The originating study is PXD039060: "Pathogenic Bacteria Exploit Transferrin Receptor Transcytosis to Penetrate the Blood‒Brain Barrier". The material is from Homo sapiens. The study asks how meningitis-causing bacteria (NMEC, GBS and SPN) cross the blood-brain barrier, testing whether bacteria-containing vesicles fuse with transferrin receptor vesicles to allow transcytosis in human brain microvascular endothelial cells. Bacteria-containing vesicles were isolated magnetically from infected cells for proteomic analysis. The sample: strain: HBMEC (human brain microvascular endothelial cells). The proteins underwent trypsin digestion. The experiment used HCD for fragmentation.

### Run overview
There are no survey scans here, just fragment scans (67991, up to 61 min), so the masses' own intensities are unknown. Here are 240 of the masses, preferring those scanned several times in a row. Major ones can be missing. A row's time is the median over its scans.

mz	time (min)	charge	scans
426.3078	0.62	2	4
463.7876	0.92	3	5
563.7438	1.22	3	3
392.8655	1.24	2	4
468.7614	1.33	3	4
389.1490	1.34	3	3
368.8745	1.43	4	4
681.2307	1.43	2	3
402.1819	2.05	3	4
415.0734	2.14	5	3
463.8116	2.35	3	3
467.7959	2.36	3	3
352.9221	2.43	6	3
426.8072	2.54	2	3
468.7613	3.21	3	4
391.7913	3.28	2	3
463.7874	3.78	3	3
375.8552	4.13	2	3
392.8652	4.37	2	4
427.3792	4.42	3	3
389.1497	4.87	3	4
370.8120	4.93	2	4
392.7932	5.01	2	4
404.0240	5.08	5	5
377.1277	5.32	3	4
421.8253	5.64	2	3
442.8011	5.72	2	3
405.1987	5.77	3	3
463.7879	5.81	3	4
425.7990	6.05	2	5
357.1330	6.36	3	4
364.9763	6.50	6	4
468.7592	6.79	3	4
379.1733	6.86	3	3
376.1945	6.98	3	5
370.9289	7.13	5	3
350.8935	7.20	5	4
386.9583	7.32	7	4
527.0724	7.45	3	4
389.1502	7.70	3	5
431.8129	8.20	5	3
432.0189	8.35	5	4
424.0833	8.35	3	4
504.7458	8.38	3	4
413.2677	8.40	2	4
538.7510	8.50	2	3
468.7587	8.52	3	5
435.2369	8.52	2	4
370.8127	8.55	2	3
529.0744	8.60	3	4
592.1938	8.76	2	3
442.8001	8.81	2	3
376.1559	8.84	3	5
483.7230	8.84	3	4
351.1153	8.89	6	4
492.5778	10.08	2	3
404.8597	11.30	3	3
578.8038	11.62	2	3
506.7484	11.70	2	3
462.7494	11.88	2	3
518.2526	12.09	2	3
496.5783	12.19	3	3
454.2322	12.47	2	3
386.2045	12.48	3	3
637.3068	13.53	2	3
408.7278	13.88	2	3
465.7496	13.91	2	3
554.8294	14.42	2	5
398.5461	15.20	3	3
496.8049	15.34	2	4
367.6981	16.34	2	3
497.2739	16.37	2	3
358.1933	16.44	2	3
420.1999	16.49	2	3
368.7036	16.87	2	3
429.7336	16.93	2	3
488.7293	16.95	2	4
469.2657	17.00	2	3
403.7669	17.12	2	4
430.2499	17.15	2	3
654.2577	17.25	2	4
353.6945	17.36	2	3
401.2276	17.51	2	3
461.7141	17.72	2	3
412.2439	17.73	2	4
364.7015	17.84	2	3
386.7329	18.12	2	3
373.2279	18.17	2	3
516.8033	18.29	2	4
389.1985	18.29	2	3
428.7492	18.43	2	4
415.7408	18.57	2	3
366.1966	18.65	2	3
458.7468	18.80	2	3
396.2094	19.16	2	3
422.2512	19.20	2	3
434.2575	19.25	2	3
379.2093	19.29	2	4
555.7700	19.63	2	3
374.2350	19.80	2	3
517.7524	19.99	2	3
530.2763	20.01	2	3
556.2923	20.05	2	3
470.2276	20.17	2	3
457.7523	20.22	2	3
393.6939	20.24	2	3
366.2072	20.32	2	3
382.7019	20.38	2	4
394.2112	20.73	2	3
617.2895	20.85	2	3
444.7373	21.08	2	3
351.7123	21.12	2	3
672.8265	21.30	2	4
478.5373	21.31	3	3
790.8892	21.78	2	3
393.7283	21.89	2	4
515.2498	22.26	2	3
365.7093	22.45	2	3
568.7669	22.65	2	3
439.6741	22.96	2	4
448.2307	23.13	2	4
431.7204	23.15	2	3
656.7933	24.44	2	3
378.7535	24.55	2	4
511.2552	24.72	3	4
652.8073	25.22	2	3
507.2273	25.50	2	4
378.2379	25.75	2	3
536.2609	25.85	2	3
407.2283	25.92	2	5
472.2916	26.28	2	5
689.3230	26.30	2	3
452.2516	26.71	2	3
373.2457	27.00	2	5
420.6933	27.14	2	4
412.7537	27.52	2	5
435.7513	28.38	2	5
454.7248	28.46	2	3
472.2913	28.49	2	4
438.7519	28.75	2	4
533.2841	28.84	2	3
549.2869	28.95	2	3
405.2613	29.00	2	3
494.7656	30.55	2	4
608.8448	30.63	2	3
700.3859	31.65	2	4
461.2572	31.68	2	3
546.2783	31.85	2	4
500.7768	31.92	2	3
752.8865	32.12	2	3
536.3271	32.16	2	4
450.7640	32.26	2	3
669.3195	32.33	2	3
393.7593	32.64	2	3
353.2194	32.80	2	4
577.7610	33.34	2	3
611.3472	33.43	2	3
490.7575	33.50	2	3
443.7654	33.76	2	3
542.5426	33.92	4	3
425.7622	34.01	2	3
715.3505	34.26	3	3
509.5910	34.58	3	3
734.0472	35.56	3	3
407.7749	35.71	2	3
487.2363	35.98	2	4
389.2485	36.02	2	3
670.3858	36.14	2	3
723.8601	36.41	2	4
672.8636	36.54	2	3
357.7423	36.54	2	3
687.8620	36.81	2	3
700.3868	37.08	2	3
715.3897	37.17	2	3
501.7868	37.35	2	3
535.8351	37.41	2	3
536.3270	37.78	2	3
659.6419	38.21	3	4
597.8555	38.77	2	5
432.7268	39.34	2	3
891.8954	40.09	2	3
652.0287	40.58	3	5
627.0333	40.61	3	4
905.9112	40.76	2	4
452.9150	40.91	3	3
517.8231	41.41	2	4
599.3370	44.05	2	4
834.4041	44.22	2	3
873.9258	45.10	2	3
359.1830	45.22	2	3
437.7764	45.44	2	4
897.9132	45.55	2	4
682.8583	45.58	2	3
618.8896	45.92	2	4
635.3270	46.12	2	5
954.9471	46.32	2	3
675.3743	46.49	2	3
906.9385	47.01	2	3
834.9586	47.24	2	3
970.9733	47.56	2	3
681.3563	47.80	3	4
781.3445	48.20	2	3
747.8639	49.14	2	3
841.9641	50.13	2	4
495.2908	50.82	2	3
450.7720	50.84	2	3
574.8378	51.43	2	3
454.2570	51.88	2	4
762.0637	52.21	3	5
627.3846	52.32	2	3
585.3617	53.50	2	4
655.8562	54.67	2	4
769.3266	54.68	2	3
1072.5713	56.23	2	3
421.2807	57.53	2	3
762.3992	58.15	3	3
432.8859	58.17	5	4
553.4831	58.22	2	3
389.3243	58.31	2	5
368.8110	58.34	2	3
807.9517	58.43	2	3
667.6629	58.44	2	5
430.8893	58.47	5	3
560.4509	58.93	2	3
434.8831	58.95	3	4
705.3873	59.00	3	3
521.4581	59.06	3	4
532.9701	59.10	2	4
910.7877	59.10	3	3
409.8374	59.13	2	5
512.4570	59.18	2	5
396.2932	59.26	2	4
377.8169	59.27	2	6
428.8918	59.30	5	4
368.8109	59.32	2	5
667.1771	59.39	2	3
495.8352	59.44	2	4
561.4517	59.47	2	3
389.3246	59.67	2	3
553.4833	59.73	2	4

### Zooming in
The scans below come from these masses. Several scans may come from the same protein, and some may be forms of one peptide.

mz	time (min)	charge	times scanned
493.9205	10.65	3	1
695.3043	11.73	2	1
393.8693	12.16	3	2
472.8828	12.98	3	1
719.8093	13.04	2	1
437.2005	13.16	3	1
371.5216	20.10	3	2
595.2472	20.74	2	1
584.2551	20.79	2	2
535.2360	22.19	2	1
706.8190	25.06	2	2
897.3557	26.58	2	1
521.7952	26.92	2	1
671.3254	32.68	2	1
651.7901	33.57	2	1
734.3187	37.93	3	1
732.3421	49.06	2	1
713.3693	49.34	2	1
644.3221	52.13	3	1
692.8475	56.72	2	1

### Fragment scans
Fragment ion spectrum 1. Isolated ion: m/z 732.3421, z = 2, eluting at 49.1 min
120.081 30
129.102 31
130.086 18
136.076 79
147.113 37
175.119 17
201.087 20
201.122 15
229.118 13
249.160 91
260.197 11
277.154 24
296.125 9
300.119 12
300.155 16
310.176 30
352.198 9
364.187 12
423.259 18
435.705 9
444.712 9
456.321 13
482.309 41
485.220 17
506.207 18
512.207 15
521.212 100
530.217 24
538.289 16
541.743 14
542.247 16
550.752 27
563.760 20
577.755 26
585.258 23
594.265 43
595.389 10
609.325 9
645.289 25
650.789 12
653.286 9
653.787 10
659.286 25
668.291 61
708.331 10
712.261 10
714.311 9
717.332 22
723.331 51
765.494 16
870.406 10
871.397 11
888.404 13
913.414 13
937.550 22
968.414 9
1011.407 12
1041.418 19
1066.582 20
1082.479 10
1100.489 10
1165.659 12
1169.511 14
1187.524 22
Candidates: unassigned

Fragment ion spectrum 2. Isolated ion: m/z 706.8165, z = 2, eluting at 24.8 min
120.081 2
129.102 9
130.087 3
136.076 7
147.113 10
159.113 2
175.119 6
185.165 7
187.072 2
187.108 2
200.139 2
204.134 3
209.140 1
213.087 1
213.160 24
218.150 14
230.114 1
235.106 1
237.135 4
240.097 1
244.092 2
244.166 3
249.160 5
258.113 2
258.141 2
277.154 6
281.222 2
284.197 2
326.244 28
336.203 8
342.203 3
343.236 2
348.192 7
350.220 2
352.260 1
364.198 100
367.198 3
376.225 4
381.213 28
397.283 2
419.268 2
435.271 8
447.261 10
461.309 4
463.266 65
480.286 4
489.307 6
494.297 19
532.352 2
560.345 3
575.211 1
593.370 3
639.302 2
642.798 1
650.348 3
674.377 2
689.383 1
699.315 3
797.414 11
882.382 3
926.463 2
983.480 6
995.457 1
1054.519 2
Candidates: {"ADDGAGEFSTSVTR": 0.85}
From: Laminin subunit alpha-5 (LAMA5, O15230)
Fragment ions: 120.081 imm F; 175.119 y1; 187.072 b2; 650.348 y6; 797.414 y7; 926.463 y8; 983.480 y9; 1054.519 y10

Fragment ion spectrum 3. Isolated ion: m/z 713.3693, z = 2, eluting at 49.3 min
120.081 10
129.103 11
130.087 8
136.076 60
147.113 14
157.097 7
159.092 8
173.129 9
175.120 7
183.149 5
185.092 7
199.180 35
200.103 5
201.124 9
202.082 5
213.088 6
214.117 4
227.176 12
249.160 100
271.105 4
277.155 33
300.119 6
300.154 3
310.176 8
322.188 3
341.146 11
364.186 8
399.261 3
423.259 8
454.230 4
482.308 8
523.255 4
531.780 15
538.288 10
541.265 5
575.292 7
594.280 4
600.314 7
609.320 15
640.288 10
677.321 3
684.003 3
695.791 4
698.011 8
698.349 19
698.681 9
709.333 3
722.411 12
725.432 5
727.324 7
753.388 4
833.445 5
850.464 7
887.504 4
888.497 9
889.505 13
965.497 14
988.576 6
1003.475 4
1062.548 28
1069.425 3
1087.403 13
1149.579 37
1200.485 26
Candidates: {"YISPDQLADLYK": 0.99}
From: Alpha-enolase (ENO1, P06733)
Fragment ions: 129.103 y1-H2O; 130.087 y1-NH3; 136.076 imm Y; 147.113 y1; 157.097 SP-CO internal; 173.129 IS-CO internal; 185.092 SP internal; 201.124 IS internal; 213.088 PD internal; 249.160 a2; 277.155 b2; 300.119 SPD internal; 300.154 LAD internal; 310.176 y2; 341.146 PDQ internal; 364.186 b3; 423.259 y3; 454.230 PDQL internal; 531.780 y9²⁺; 538.288 y4; 575.292 y10²⁺; 609.320 y5; 722.411 y6; 833.445 y7-NH3; 850.464 y7; 965.497 y8; 1003.475 b9; 1062.548 y9; 1149.579 y10

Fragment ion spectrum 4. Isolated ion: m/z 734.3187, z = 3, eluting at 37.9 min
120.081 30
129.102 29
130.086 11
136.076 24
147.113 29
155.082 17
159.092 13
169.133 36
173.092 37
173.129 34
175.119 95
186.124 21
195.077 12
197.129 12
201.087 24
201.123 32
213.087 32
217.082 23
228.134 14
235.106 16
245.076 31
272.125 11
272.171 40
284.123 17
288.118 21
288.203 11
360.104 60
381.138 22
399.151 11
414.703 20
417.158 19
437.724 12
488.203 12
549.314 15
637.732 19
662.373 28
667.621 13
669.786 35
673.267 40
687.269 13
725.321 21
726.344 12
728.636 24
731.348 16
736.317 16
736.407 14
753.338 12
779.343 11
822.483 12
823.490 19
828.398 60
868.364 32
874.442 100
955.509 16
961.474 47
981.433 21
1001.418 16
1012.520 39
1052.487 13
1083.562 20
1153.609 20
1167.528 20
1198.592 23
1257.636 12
Candidates: {"AENNSEVGASGYGVPGPTWDR plus a potassium ion in place of a proton (+37.956 Da), site not determined": 0.40}
From: ATP-dependent RNA helicase A (DHX9, Q08211), if the peptide is right
Fragment ions: 136.076 imm Y; 159.092 imm W; 173.092 a2; 175.119 y1; 201.087 b2; 414.703 y7²⁺; 667.621 y19³⁺; 728.636 parent-NH3³⁺; 731.348 y6; 828.398 y7

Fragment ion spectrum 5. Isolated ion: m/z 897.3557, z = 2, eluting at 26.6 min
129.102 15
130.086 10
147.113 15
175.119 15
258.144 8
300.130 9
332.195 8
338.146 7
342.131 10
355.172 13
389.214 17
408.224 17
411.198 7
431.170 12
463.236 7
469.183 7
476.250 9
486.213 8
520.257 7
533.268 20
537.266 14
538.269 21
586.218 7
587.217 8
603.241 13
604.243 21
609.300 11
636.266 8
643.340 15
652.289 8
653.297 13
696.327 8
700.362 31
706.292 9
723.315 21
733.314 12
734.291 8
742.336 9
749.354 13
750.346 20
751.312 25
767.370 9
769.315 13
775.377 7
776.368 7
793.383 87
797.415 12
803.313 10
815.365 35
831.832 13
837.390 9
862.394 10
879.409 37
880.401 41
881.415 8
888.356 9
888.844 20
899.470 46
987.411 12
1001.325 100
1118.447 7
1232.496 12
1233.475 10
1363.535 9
Candidates: {"MGGGGAMNMGDPYGSGGQK with a sodium ion in place of a proton (+21.982 Da); the site is not settled": 0.90}
From: Splicing factor, proline- and glutamine-rich (SFPQ, P23246)
Fragment ions: 129.102 y1-H2O; 130.086 y1-NH3; 147.113 y1; 258.144 y2-NH3; 332.195 y3; 389.214 y4; 431.170 b6; 476.250 y5; 533.268 y6; 696.327 y7; 775.377 y8-H2O; 793.383 y8; 831.832 y18²⁺; 888.356 parent-H2O²⁺; 888.844 parent-NH3²⁺; 987.411 y10; 1001.325 b11; 1118.447 y11; 1232.496 y12; 1363.535 y13

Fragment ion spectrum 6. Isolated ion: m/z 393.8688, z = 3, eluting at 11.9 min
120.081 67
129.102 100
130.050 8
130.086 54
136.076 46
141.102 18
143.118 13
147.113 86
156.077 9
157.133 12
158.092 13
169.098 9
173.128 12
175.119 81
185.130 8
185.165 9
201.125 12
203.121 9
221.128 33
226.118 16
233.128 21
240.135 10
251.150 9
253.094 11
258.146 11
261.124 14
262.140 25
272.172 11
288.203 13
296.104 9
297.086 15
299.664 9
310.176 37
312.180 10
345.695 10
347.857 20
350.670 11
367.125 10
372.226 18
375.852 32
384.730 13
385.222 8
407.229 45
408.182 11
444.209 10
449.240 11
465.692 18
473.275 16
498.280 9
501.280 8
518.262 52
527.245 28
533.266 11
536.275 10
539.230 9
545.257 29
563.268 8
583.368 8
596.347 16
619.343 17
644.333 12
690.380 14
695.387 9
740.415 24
Candidates: {"KEGETVEPYK": 0.99}
From: ATP-dependent RNA helicase A (DHX9, Q08211)
Fragment ions: 129.102 y1-H2O; 130.086 y1-NH3; 136.076 imm Y; 147.113 y1; 240.135 b2-H2O; 258.146 b2; 310.176 y2; 407.229 y3; 444.209 b4; 518.262 y4-H2O; 527.245 b5-H2O; 536.275 y4; 545.257 b5; 644.333 b6

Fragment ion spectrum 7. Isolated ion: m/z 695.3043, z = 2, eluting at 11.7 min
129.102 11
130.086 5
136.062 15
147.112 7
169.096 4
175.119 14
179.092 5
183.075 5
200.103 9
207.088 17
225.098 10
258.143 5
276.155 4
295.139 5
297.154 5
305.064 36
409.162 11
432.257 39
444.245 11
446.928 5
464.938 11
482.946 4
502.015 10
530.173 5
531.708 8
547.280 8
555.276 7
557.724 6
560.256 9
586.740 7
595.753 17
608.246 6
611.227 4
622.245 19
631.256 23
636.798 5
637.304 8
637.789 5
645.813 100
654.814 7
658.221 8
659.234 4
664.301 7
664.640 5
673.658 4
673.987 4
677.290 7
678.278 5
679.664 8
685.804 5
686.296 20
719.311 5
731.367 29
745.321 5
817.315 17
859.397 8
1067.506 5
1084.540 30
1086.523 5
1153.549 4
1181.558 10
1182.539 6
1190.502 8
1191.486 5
Candidates: {"AQPAQPADEPAEK plus a calcium ion in place of two protons (+37.947 Da), site not determined": 0.90}
From: Proteasome subunit alpha type-1 (PSMA1, P25786)
Fragment ions: 129.102 y1-H2O; 130.086 y1-NH3; 147.112 y1; 183.075 b2-NH3; 200.103 b2; 258.143 y2-H2O; 276.155 y2; 297.154 b3; 444.245 y4; 555.276 y5-H2O; 595.753 y11²⁺; 686.296 parent-H2O²⁺; 817.315 b8; 1190.502 y11

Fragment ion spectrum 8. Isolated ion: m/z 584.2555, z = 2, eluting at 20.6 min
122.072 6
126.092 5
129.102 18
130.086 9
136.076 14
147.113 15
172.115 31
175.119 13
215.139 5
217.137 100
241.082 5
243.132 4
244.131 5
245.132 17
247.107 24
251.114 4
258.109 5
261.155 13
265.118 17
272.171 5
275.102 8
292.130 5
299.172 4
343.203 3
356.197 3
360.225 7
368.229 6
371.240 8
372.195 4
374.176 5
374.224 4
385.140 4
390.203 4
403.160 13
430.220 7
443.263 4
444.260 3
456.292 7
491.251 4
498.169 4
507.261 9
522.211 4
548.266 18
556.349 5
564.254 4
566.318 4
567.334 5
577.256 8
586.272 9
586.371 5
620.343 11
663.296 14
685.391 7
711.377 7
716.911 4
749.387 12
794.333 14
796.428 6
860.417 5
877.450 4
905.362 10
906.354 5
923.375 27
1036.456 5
Candidates: {"MIEMDGTENK": 0.99}
From: Alpha-enolase (ENO1, P06733)
Fragment ions: 129.102 y1-H2O; 130.086 y1-NH3; 147.113 y1; 215.139 IE-CO internal; 217.137 a2; 243.132 IE internal; 244.131 y2-NH3; 245.132 b2; 261.155 y2; 374.176 b3; 390.203 y3; 491.251 y4; 548.266 y5; 663.296 y6; 794.333 y7; 905.362 y8-H2O; 906.354 y8-NH3; 923.375 y8; 1036.456 y9

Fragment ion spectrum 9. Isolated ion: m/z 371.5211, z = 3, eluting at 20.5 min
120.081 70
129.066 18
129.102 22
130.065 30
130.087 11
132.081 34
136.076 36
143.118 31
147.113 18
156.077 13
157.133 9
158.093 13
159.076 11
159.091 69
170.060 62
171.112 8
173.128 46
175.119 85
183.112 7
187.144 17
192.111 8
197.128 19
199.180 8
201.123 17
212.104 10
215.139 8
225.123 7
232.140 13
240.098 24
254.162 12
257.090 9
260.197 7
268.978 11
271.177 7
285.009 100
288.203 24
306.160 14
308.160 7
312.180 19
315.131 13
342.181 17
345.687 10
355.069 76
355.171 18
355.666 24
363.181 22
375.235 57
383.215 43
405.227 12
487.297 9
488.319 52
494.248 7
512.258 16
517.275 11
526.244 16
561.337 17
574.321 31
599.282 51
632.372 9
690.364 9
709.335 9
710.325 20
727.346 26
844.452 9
Candidates: {"EERVSEAHR": 0.99}
From: Stabilizer of axonemal microtubules 5 (SAXO5, Q8NA69)
Fragment ions: 158.093 y1-NH3; 175.119 y1; 192.111 y3²⁺; 312.180 y2; 383.215 y3; 494.248 y4-H2O; 512.258 y4

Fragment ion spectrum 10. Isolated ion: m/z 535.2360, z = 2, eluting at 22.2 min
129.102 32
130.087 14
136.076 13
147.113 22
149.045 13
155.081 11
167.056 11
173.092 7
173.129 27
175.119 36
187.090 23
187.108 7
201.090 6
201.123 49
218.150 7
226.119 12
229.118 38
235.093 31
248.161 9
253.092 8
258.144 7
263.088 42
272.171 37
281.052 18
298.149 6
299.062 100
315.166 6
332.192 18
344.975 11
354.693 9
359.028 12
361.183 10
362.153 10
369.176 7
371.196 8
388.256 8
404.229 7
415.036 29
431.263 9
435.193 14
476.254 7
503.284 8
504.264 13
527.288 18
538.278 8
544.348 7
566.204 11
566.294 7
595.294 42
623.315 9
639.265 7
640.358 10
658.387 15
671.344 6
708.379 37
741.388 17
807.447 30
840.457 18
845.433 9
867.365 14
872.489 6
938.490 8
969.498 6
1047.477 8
Candidates: unidentified

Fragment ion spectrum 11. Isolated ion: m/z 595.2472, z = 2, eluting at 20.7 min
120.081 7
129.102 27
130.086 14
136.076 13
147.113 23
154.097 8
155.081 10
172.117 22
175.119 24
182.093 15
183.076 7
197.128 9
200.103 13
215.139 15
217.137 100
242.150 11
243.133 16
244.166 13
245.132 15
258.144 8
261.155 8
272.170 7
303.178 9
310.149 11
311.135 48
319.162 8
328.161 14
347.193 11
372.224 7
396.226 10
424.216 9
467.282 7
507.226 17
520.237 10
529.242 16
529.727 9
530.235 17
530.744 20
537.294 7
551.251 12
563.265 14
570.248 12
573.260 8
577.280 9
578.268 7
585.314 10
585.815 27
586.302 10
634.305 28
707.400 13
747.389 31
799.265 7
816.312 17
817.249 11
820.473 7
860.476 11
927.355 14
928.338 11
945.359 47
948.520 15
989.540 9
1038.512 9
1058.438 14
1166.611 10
Compared with scan 8, the neutral mass is about 21.98 Da heavier. The peaks in common include that scan's b2, y1 and y2. Shifted by that mass: scan 8's y5 to 570.248, y7 to 816.312, y8 to 945.359, y9 to 1058.438.
Candidates: {"MIEMDGTENK + a sodium ion in place of a proton (+21.982 Da) (site open)": 0.90}
From: Alpha-enolase (ENO1, P06733)
Fragment ions: 129.102 y1-H2O; 130.086 y1-NH3; 147.113 y1; 217.137 a2; 245.132 b2; 261.155 y2; 529.727 y9²⁺; 570.248 y5; 816.312 y7; 927.355 y8-H2O; 928.338 y8-NH3; 945.359 y8; 1058.438 y9

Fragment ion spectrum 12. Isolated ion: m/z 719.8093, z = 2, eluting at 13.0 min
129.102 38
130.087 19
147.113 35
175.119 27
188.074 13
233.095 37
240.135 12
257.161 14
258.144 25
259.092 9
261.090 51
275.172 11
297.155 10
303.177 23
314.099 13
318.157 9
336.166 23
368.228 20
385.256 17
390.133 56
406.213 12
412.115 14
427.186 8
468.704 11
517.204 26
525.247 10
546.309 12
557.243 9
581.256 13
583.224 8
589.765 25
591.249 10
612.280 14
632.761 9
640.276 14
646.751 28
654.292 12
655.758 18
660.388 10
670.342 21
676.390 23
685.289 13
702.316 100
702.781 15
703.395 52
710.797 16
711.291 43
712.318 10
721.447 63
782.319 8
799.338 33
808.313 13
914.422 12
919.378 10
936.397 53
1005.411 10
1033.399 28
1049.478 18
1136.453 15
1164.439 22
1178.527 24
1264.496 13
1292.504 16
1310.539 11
Candidates: {"MEELHNQEMQK + a sodium ion in place of a proton (+21.982 Da) (site open)": 0.90}
From: Splicing factor, proline- and glutamine-rich (SFPQ, P23246)
Fragment ions: 129.102 y1-H2O; 130.087 y1-NH3; 147.113 y1; 233.095 a2; 257.161 y2-H2O; 258.144 y2-NH3; 259.092 EE internal; 261.090 b2; 275.172 y2; 390.133 b3; 406.213 y3; 468.704 y7²⁺; 517.204 b8²⁺; 525.247 y8²⁺; 557.243 y4; 581.256 y9-NH3²⁺; 589.765 y9²⁺; 612.280 a5; 640.276 b5; 646.751 b10²⁺; 654.292 y10²⁺; 685.289 y5; 710.797 parent-H2O²⁺; 711.291 parent-NH3²⁺; 782.319 y6-NH3; 799.338 y6; 919.378 y7-NH3; 936.397 y7; 1005.411 a8; 1033.399 b8; 1049.478 y8; 1136.453 a9; 1164.439 b9; 1178.527 y9; 1292.504 b10

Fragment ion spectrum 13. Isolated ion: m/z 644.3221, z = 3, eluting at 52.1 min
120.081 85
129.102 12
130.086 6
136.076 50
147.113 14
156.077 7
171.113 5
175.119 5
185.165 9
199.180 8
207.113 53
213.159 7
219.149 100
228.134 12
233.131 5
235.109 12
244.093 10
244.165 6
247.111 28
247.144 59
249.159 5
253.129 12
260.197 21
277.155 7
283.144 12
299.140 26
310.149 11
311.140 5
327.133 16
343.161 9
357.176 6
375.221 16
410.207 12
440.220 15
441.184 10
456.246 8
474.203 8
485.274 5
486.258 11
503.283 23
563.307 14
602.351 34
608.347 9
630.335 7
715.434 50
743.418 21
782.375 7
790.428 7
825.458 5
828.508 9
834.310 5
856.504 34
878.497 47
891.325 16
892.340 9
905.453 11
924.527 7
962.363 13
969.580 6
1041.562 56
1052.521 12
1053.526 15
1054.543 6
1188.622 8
Candidates: {"RPYGVGLLIAGYDDMGPH": 0.99}
From: Proteasome subunit alpha type-1 (PSMA1, P25786)
Fragment ions: 136.076 imm Y; 156.077 y1; 253.129 y2; 310.149 y3; 441.184 y4; 630.335 b6; 743.418 b7; 828.508 a8; 834.310 y7; 856.504 b8; 891.325 y8; 962.363 y9; 969.580 b9

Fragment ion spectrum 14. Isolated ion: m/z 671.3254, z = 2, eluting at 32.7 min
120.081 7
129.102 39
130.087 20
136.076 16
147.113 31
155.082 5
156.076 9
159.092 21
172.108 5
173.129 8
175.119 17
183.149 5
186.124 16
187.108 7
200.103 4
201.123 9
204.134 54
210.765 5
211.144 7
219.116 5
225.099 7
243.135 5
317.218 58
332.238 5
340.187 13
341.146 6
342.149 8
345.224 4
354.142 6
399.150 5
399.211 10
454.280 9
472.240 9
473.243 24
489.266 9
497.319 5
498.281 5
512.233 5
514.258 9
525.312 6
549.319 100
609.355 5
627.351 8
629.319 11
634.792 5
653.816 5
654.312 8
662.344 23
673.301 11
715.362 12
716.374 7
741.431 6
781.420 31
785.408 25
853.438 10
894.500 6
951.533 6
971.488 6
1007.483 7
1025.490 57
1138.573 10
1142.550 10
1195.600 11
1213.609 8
Candidates: {"QANGWGVMVSHR": 0.90}
From: Alpha-enolase (ENO1, P06733)
Fragment ions: 159.092 imm W; 172.108 a2; 175.119 y1; 200.103 b2; 354.142 b4-NH3; 399.211 y3; 498.281 y4; 629.319 y5; 785.408 y7; 971.488 y8; 1142.550 y10

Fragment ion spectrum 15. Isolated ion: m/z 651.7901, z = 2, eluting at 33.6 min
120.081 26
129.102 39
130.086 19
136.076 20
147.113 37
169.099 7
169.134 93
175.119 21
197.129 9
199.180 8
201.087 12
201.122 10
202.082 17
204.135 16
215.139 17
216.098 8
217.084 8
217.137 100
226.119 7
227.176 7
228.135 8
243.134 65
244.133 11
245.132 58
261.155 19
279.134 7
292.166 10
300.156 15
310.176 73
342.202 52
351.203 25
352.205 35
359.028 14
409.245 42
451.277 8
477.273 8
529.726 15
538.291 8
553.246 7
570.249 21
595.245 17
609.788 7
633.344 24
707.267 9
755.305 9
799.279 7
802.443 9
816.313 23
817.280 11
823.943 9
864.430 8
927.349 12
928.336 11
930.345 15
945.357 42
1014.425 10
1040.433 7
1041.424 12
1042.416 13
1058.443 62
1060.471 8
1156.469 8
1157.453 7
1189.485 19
Relative to scan 11, this peptide measures about 113.09 Da heavier. Recurring here: scan 11's y1, y2, y7, y8, y9 and y9²⁺.
Candidates: {"LMIEMDGTENK with a sodium ion in place of a proton (+21.982 Da); the site is not settled": 0.90}
From: Alpha-enolase (ENO1, P06733)
Fragment ions: 129.102 y1-H2O; 130.086 y1-NH3; 147.113 y1; 217.137 a2; 245.132 b2; 261.155 y2; 529.726 y9²⁺; 595.245 y10²⁺; 755.305 b6; 816.313 y7; 927.349 y8-H2O; 928.336 y8-NH3; 945.357 y8; 1014.425 a9; 1040.433 y9-H2O; 1041.424 y9-NH3; 1042.416 b9; 1058.443 y9; 1156.469 b10; 1189.485 y10

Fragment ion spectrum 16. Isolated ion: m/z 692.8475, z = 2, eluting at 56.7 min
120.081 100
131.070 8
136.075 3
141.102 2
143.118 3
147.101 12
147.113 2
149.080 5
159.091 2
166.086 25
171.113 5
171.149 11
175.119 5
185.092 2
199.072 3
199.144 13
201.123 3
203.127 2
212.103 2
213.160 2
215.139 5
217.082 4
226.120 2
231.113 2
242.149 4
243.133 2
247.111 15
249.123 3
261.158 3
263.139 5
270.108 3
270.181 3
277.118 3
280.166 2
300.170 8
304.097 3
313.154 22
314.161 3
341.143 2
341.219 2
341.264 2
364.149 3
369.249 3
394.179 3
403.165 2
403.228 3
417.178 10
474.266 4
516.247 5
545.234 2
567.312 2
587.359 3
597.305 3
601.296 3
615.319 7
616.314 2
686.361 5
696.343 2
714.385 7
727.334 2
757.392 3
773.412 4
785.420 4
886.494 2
Candidates: {"VVIGMDVAASEFF": 0.99}
From: Alpha-enolase (ENO1, P06733)
Fragment ions: 120.081 imm F; 143.118 IG-CO internal; 166.086 y1; 171.113 IG internal; 171.149 a2; 199.072 SE-H2O internal; 199.144 b2; 213.160 VI internal; 217.082 SE internal; 242.149 VAA internal; 249.123 EF-CO internal; 270.181 VIG internal; 277.118 EF internal; 304.097 GMD internal; 313.154 y2; 364.149 SEF internal; 369.249 b4; 403.165 GMDV internal; 417.178 IGMD internal; 597.305 b6-H2O; 615.319 b6; 714.385 b7; 785.420 b8

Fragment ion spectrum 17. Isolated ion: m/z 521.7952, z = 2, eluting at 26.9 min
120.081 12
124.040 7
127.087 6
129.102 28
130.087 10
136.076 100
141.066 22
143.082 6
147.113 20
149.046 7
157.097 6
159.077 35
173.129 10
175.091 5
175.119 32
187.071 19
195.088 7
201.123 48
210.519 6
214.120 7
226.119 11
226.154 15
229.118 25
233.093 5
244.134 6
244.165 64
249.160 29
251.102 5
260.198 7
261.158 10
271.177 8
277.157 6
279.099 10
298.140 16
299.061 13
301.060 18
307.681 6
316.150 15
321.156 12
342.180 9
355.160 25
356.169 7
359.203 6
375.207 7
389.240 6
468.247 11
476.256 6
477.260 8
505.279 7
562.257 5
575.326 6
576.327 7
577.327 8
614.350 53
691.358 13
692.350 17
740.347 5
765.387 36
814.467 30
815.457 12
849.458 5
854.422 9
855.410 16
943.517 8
Candidates: {"VESLPQEIK": 0.99}
From: Large ribosomal subunit protein bL12m (MRPL12, P52815)
Fragment ions: 129.102 y1-H2O; 130.087 y1-NH3; 147.113 y1; 201.123 a2; 229.118 b2; 260.198 y2; 298.140 b3-H2O; 307.681 y5²⁺; 316.150 b3; 355.160 PQE internal; 389.240 y3; 468.247 LPQE internal; 614.350 y5; 814.467 y7; 943.517 y8

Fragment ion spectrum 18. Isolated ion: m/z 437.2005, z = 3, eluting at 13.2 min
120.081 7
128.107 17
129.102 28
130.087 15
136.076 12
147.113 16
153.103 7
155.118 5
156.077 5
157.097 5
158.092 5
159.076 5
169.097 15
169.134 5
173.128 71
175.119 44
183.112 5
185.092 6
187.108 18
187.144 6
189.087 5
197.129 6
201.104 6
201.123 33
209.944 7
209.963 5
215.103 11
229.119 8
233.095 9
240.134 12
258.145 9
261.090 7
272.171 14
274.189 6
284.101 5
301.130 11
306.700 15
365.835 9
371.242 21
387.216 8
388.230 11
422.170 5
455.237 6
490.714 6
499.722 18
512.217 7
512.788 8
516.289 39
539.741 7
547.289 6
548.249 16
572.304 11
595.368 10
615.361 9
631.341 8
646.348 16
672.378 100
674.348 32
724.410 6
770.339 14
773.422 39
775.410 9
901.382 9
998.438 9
Candidates: {"VDPPMGEEGNHK": 0.99}
From: La-related protein 1 (LARP1, Q6PKG0)
Fragment ions: 129.102 y1-H2O; 130.087 y1-NH3; 147.113 y1; 187.108 a2; 215.103 b2; 365.835 y10³⁺; 455.237 y4; 490.714 y9-H2O²⁺; 499.722 y9²⁺; 539.741 y10-NH3²⁺; 548.249 y10²⁺; 770.339 y7; 901.382 y8; 998.438 y9

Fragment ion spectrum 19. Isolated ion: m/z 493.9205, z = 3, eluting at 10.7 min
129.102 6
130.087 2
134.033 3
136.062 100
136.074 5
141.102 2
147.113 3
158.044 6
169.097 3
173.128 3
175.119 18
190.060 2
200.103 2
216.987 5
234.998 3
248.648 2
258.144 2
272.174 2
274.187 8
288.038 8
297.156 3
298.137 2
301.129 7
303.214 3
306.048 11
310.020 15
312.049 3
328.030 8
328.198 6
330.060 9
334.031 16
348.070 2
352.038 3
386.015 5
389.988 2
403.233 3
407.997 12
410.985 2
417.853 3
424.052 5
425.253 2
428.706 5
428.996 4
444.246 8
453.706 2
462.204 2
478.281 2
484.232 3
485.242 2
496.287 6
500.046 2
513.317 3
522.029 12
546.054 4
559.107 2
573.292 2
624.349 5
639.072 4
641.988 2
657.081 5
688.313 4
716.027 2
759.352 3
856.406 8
Candidates: {"KAQPAQPADEPAEK": 0.99}
From: Proteasome subunit alpha type-1 (PSMA1, P25786)
Fragment ions: 129.102 y1-H2O; 130.087 y1-NH3; 147.113 y1; 248.648 b5²⁺; 258.144 y2-H2O; 328.198 b3; 425.253 b4; 428.706 y8²⁺; 444.246 y4; 478.281 b5-H2O; 496.287 b5; 573.292 y5; 624.349 b6; 688.313 y6; 759.352 y7; 856.406 y8

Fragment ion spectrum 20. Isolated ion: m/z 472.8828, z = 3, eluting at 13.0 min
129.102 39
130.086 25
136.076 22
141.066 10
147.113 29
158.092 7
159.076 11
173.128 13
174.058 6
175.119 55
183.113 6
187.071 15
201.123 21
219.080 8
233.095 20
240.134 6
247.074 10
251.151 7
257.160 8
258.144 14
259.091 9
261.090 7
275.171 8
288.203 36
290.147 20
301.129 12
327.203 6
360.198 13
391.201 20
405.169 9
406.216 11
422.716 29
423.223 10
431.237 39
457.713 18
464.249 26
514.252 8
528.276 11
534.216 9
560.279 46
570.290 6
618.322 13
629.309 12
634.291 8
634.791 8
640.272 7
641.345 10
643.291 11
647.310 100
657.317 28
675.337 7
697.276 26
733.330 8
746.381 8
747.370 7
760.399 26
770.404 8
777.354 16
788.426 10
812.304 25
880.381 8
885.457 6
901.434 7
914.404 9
Compared with scan 12, the neutral mass is about 21.98 Da lighter. Recurring here: that scan's b2, b5, y1, y2 and y3. Shifted by that mass, divided by the ion's charge: that scan's y6 to 777.354, y7 to 914.404, y7²⁺ to 457.713, y8²⁺ to 514.252, y10²⁺ to 643.291.
Candidates: {"MEELHNQEMQK": 0.99}
From: Splicing factor, proline- and glutamine-rich (SFPQ, P23246)
Fragment ions: 129.102 y1-H2O; 130.086 y1-NH3; 147.113 y1; 233.095 a2; 257.160 y2-H2O; 258.144 y2-NH3; 261.090 b2; 275.171 y2; 406.216 y3; 457.713 y7²⁺; 514.252 y8²⁺; 634.291 y10-H2O²⁺; 634.791 y10-NH3²⁺; 640.272 b5; 643.291 y10²⁺; 777.354 y6; 914.404 y7
Further peaks fit a co-eluting peptide: MDYEDDR/2 at m/z 472.18, with 175.119 y1; 247.074 b2; 290.147 y2; 405.169 y3; 534.216 y4; 697.276 y5; 812.304 y6

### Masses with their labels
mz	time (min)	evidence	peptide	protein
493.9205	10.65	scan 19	KAQPAQPADEPAEK	PSMA1
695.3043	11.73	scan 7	AQPAQPADEPAEK with a calcium ion in place of two protons (+37.947 Da); the site is not settled	PSMA1
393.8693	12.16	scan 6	KEGETVEPYK	DHX9
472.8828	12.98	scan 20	MEELHNQEMQK	SFPQ
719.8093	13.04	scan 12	MEELHNQEMQK and a sodium ion in place of a proton (+21.982 Da), position not fixed by the fragments	SFPQ
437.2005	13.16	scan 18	VDPPMGEEGNHK	LARP1
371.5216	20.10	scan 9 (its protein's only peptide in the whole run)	EERVSEAHR	SAXO5 (rests on one peptide)
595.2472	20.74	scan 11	MIEMDGTENK with a sodium ion in place of a proton (+21.982 Da) (unlocalised)	ENO1
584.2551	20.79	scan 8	MIEMDGTENK	ENO1
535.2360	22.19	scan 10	not assigned	-
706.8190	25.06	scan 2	ADDGAGEFSTSVTR	LAMA5
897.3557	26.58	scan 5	MGGGGAMNMGDPYGSGGQK and a sodium ion in place of a proton (+21.982 Da), position not fixed by the fragments	SFPQ
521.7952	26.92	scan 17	VESLPQEIK	MRPL12
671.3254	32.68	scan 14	QANGWGVMVSHR	ENO1
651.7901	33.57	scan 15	LMIEMDGTENK and a sodium ion in place of a proton (+21.982 Da), position not fixed by the fragments	ENO1
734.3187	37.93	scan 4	AENNSEVGASGYGVPGPTWDR and a potassium ion in place of a proton (+37.956 Da), position not fixed by the fragments (only a guess)	DHX9, if the peptide is right
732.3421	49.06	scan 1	not assigned	-
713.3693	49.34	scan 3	YISPDQLADLYK	ENO1
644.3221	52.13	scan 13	RPYGVGLLIAGYDDMGPH	PSMA1
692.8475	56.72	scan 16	VVIGMDVAASEFF	ENO1

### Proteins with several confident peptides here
- Scans 3, 8, 11, 14, 15 and 16: 5 peptides of Alpha-enolase (ENO1, P06733). These scans cover residues 93-103, 240-252, 270-281 and 361-372 of its 434 residues.
- Scans 5, 12 and 20: 2 peptides of Splicing factor, proline- and glutamine-rich (SFPQ, P23246). These scans cover residues 549-559 and 612-630 of its 707 residues.
- Scans 7, 13 and 19: 3 peptides of Proteasome subunit alpha type-1 (PSMA1, P25786). These scans cover residues 126-143 and 243-256 of its 263 residues.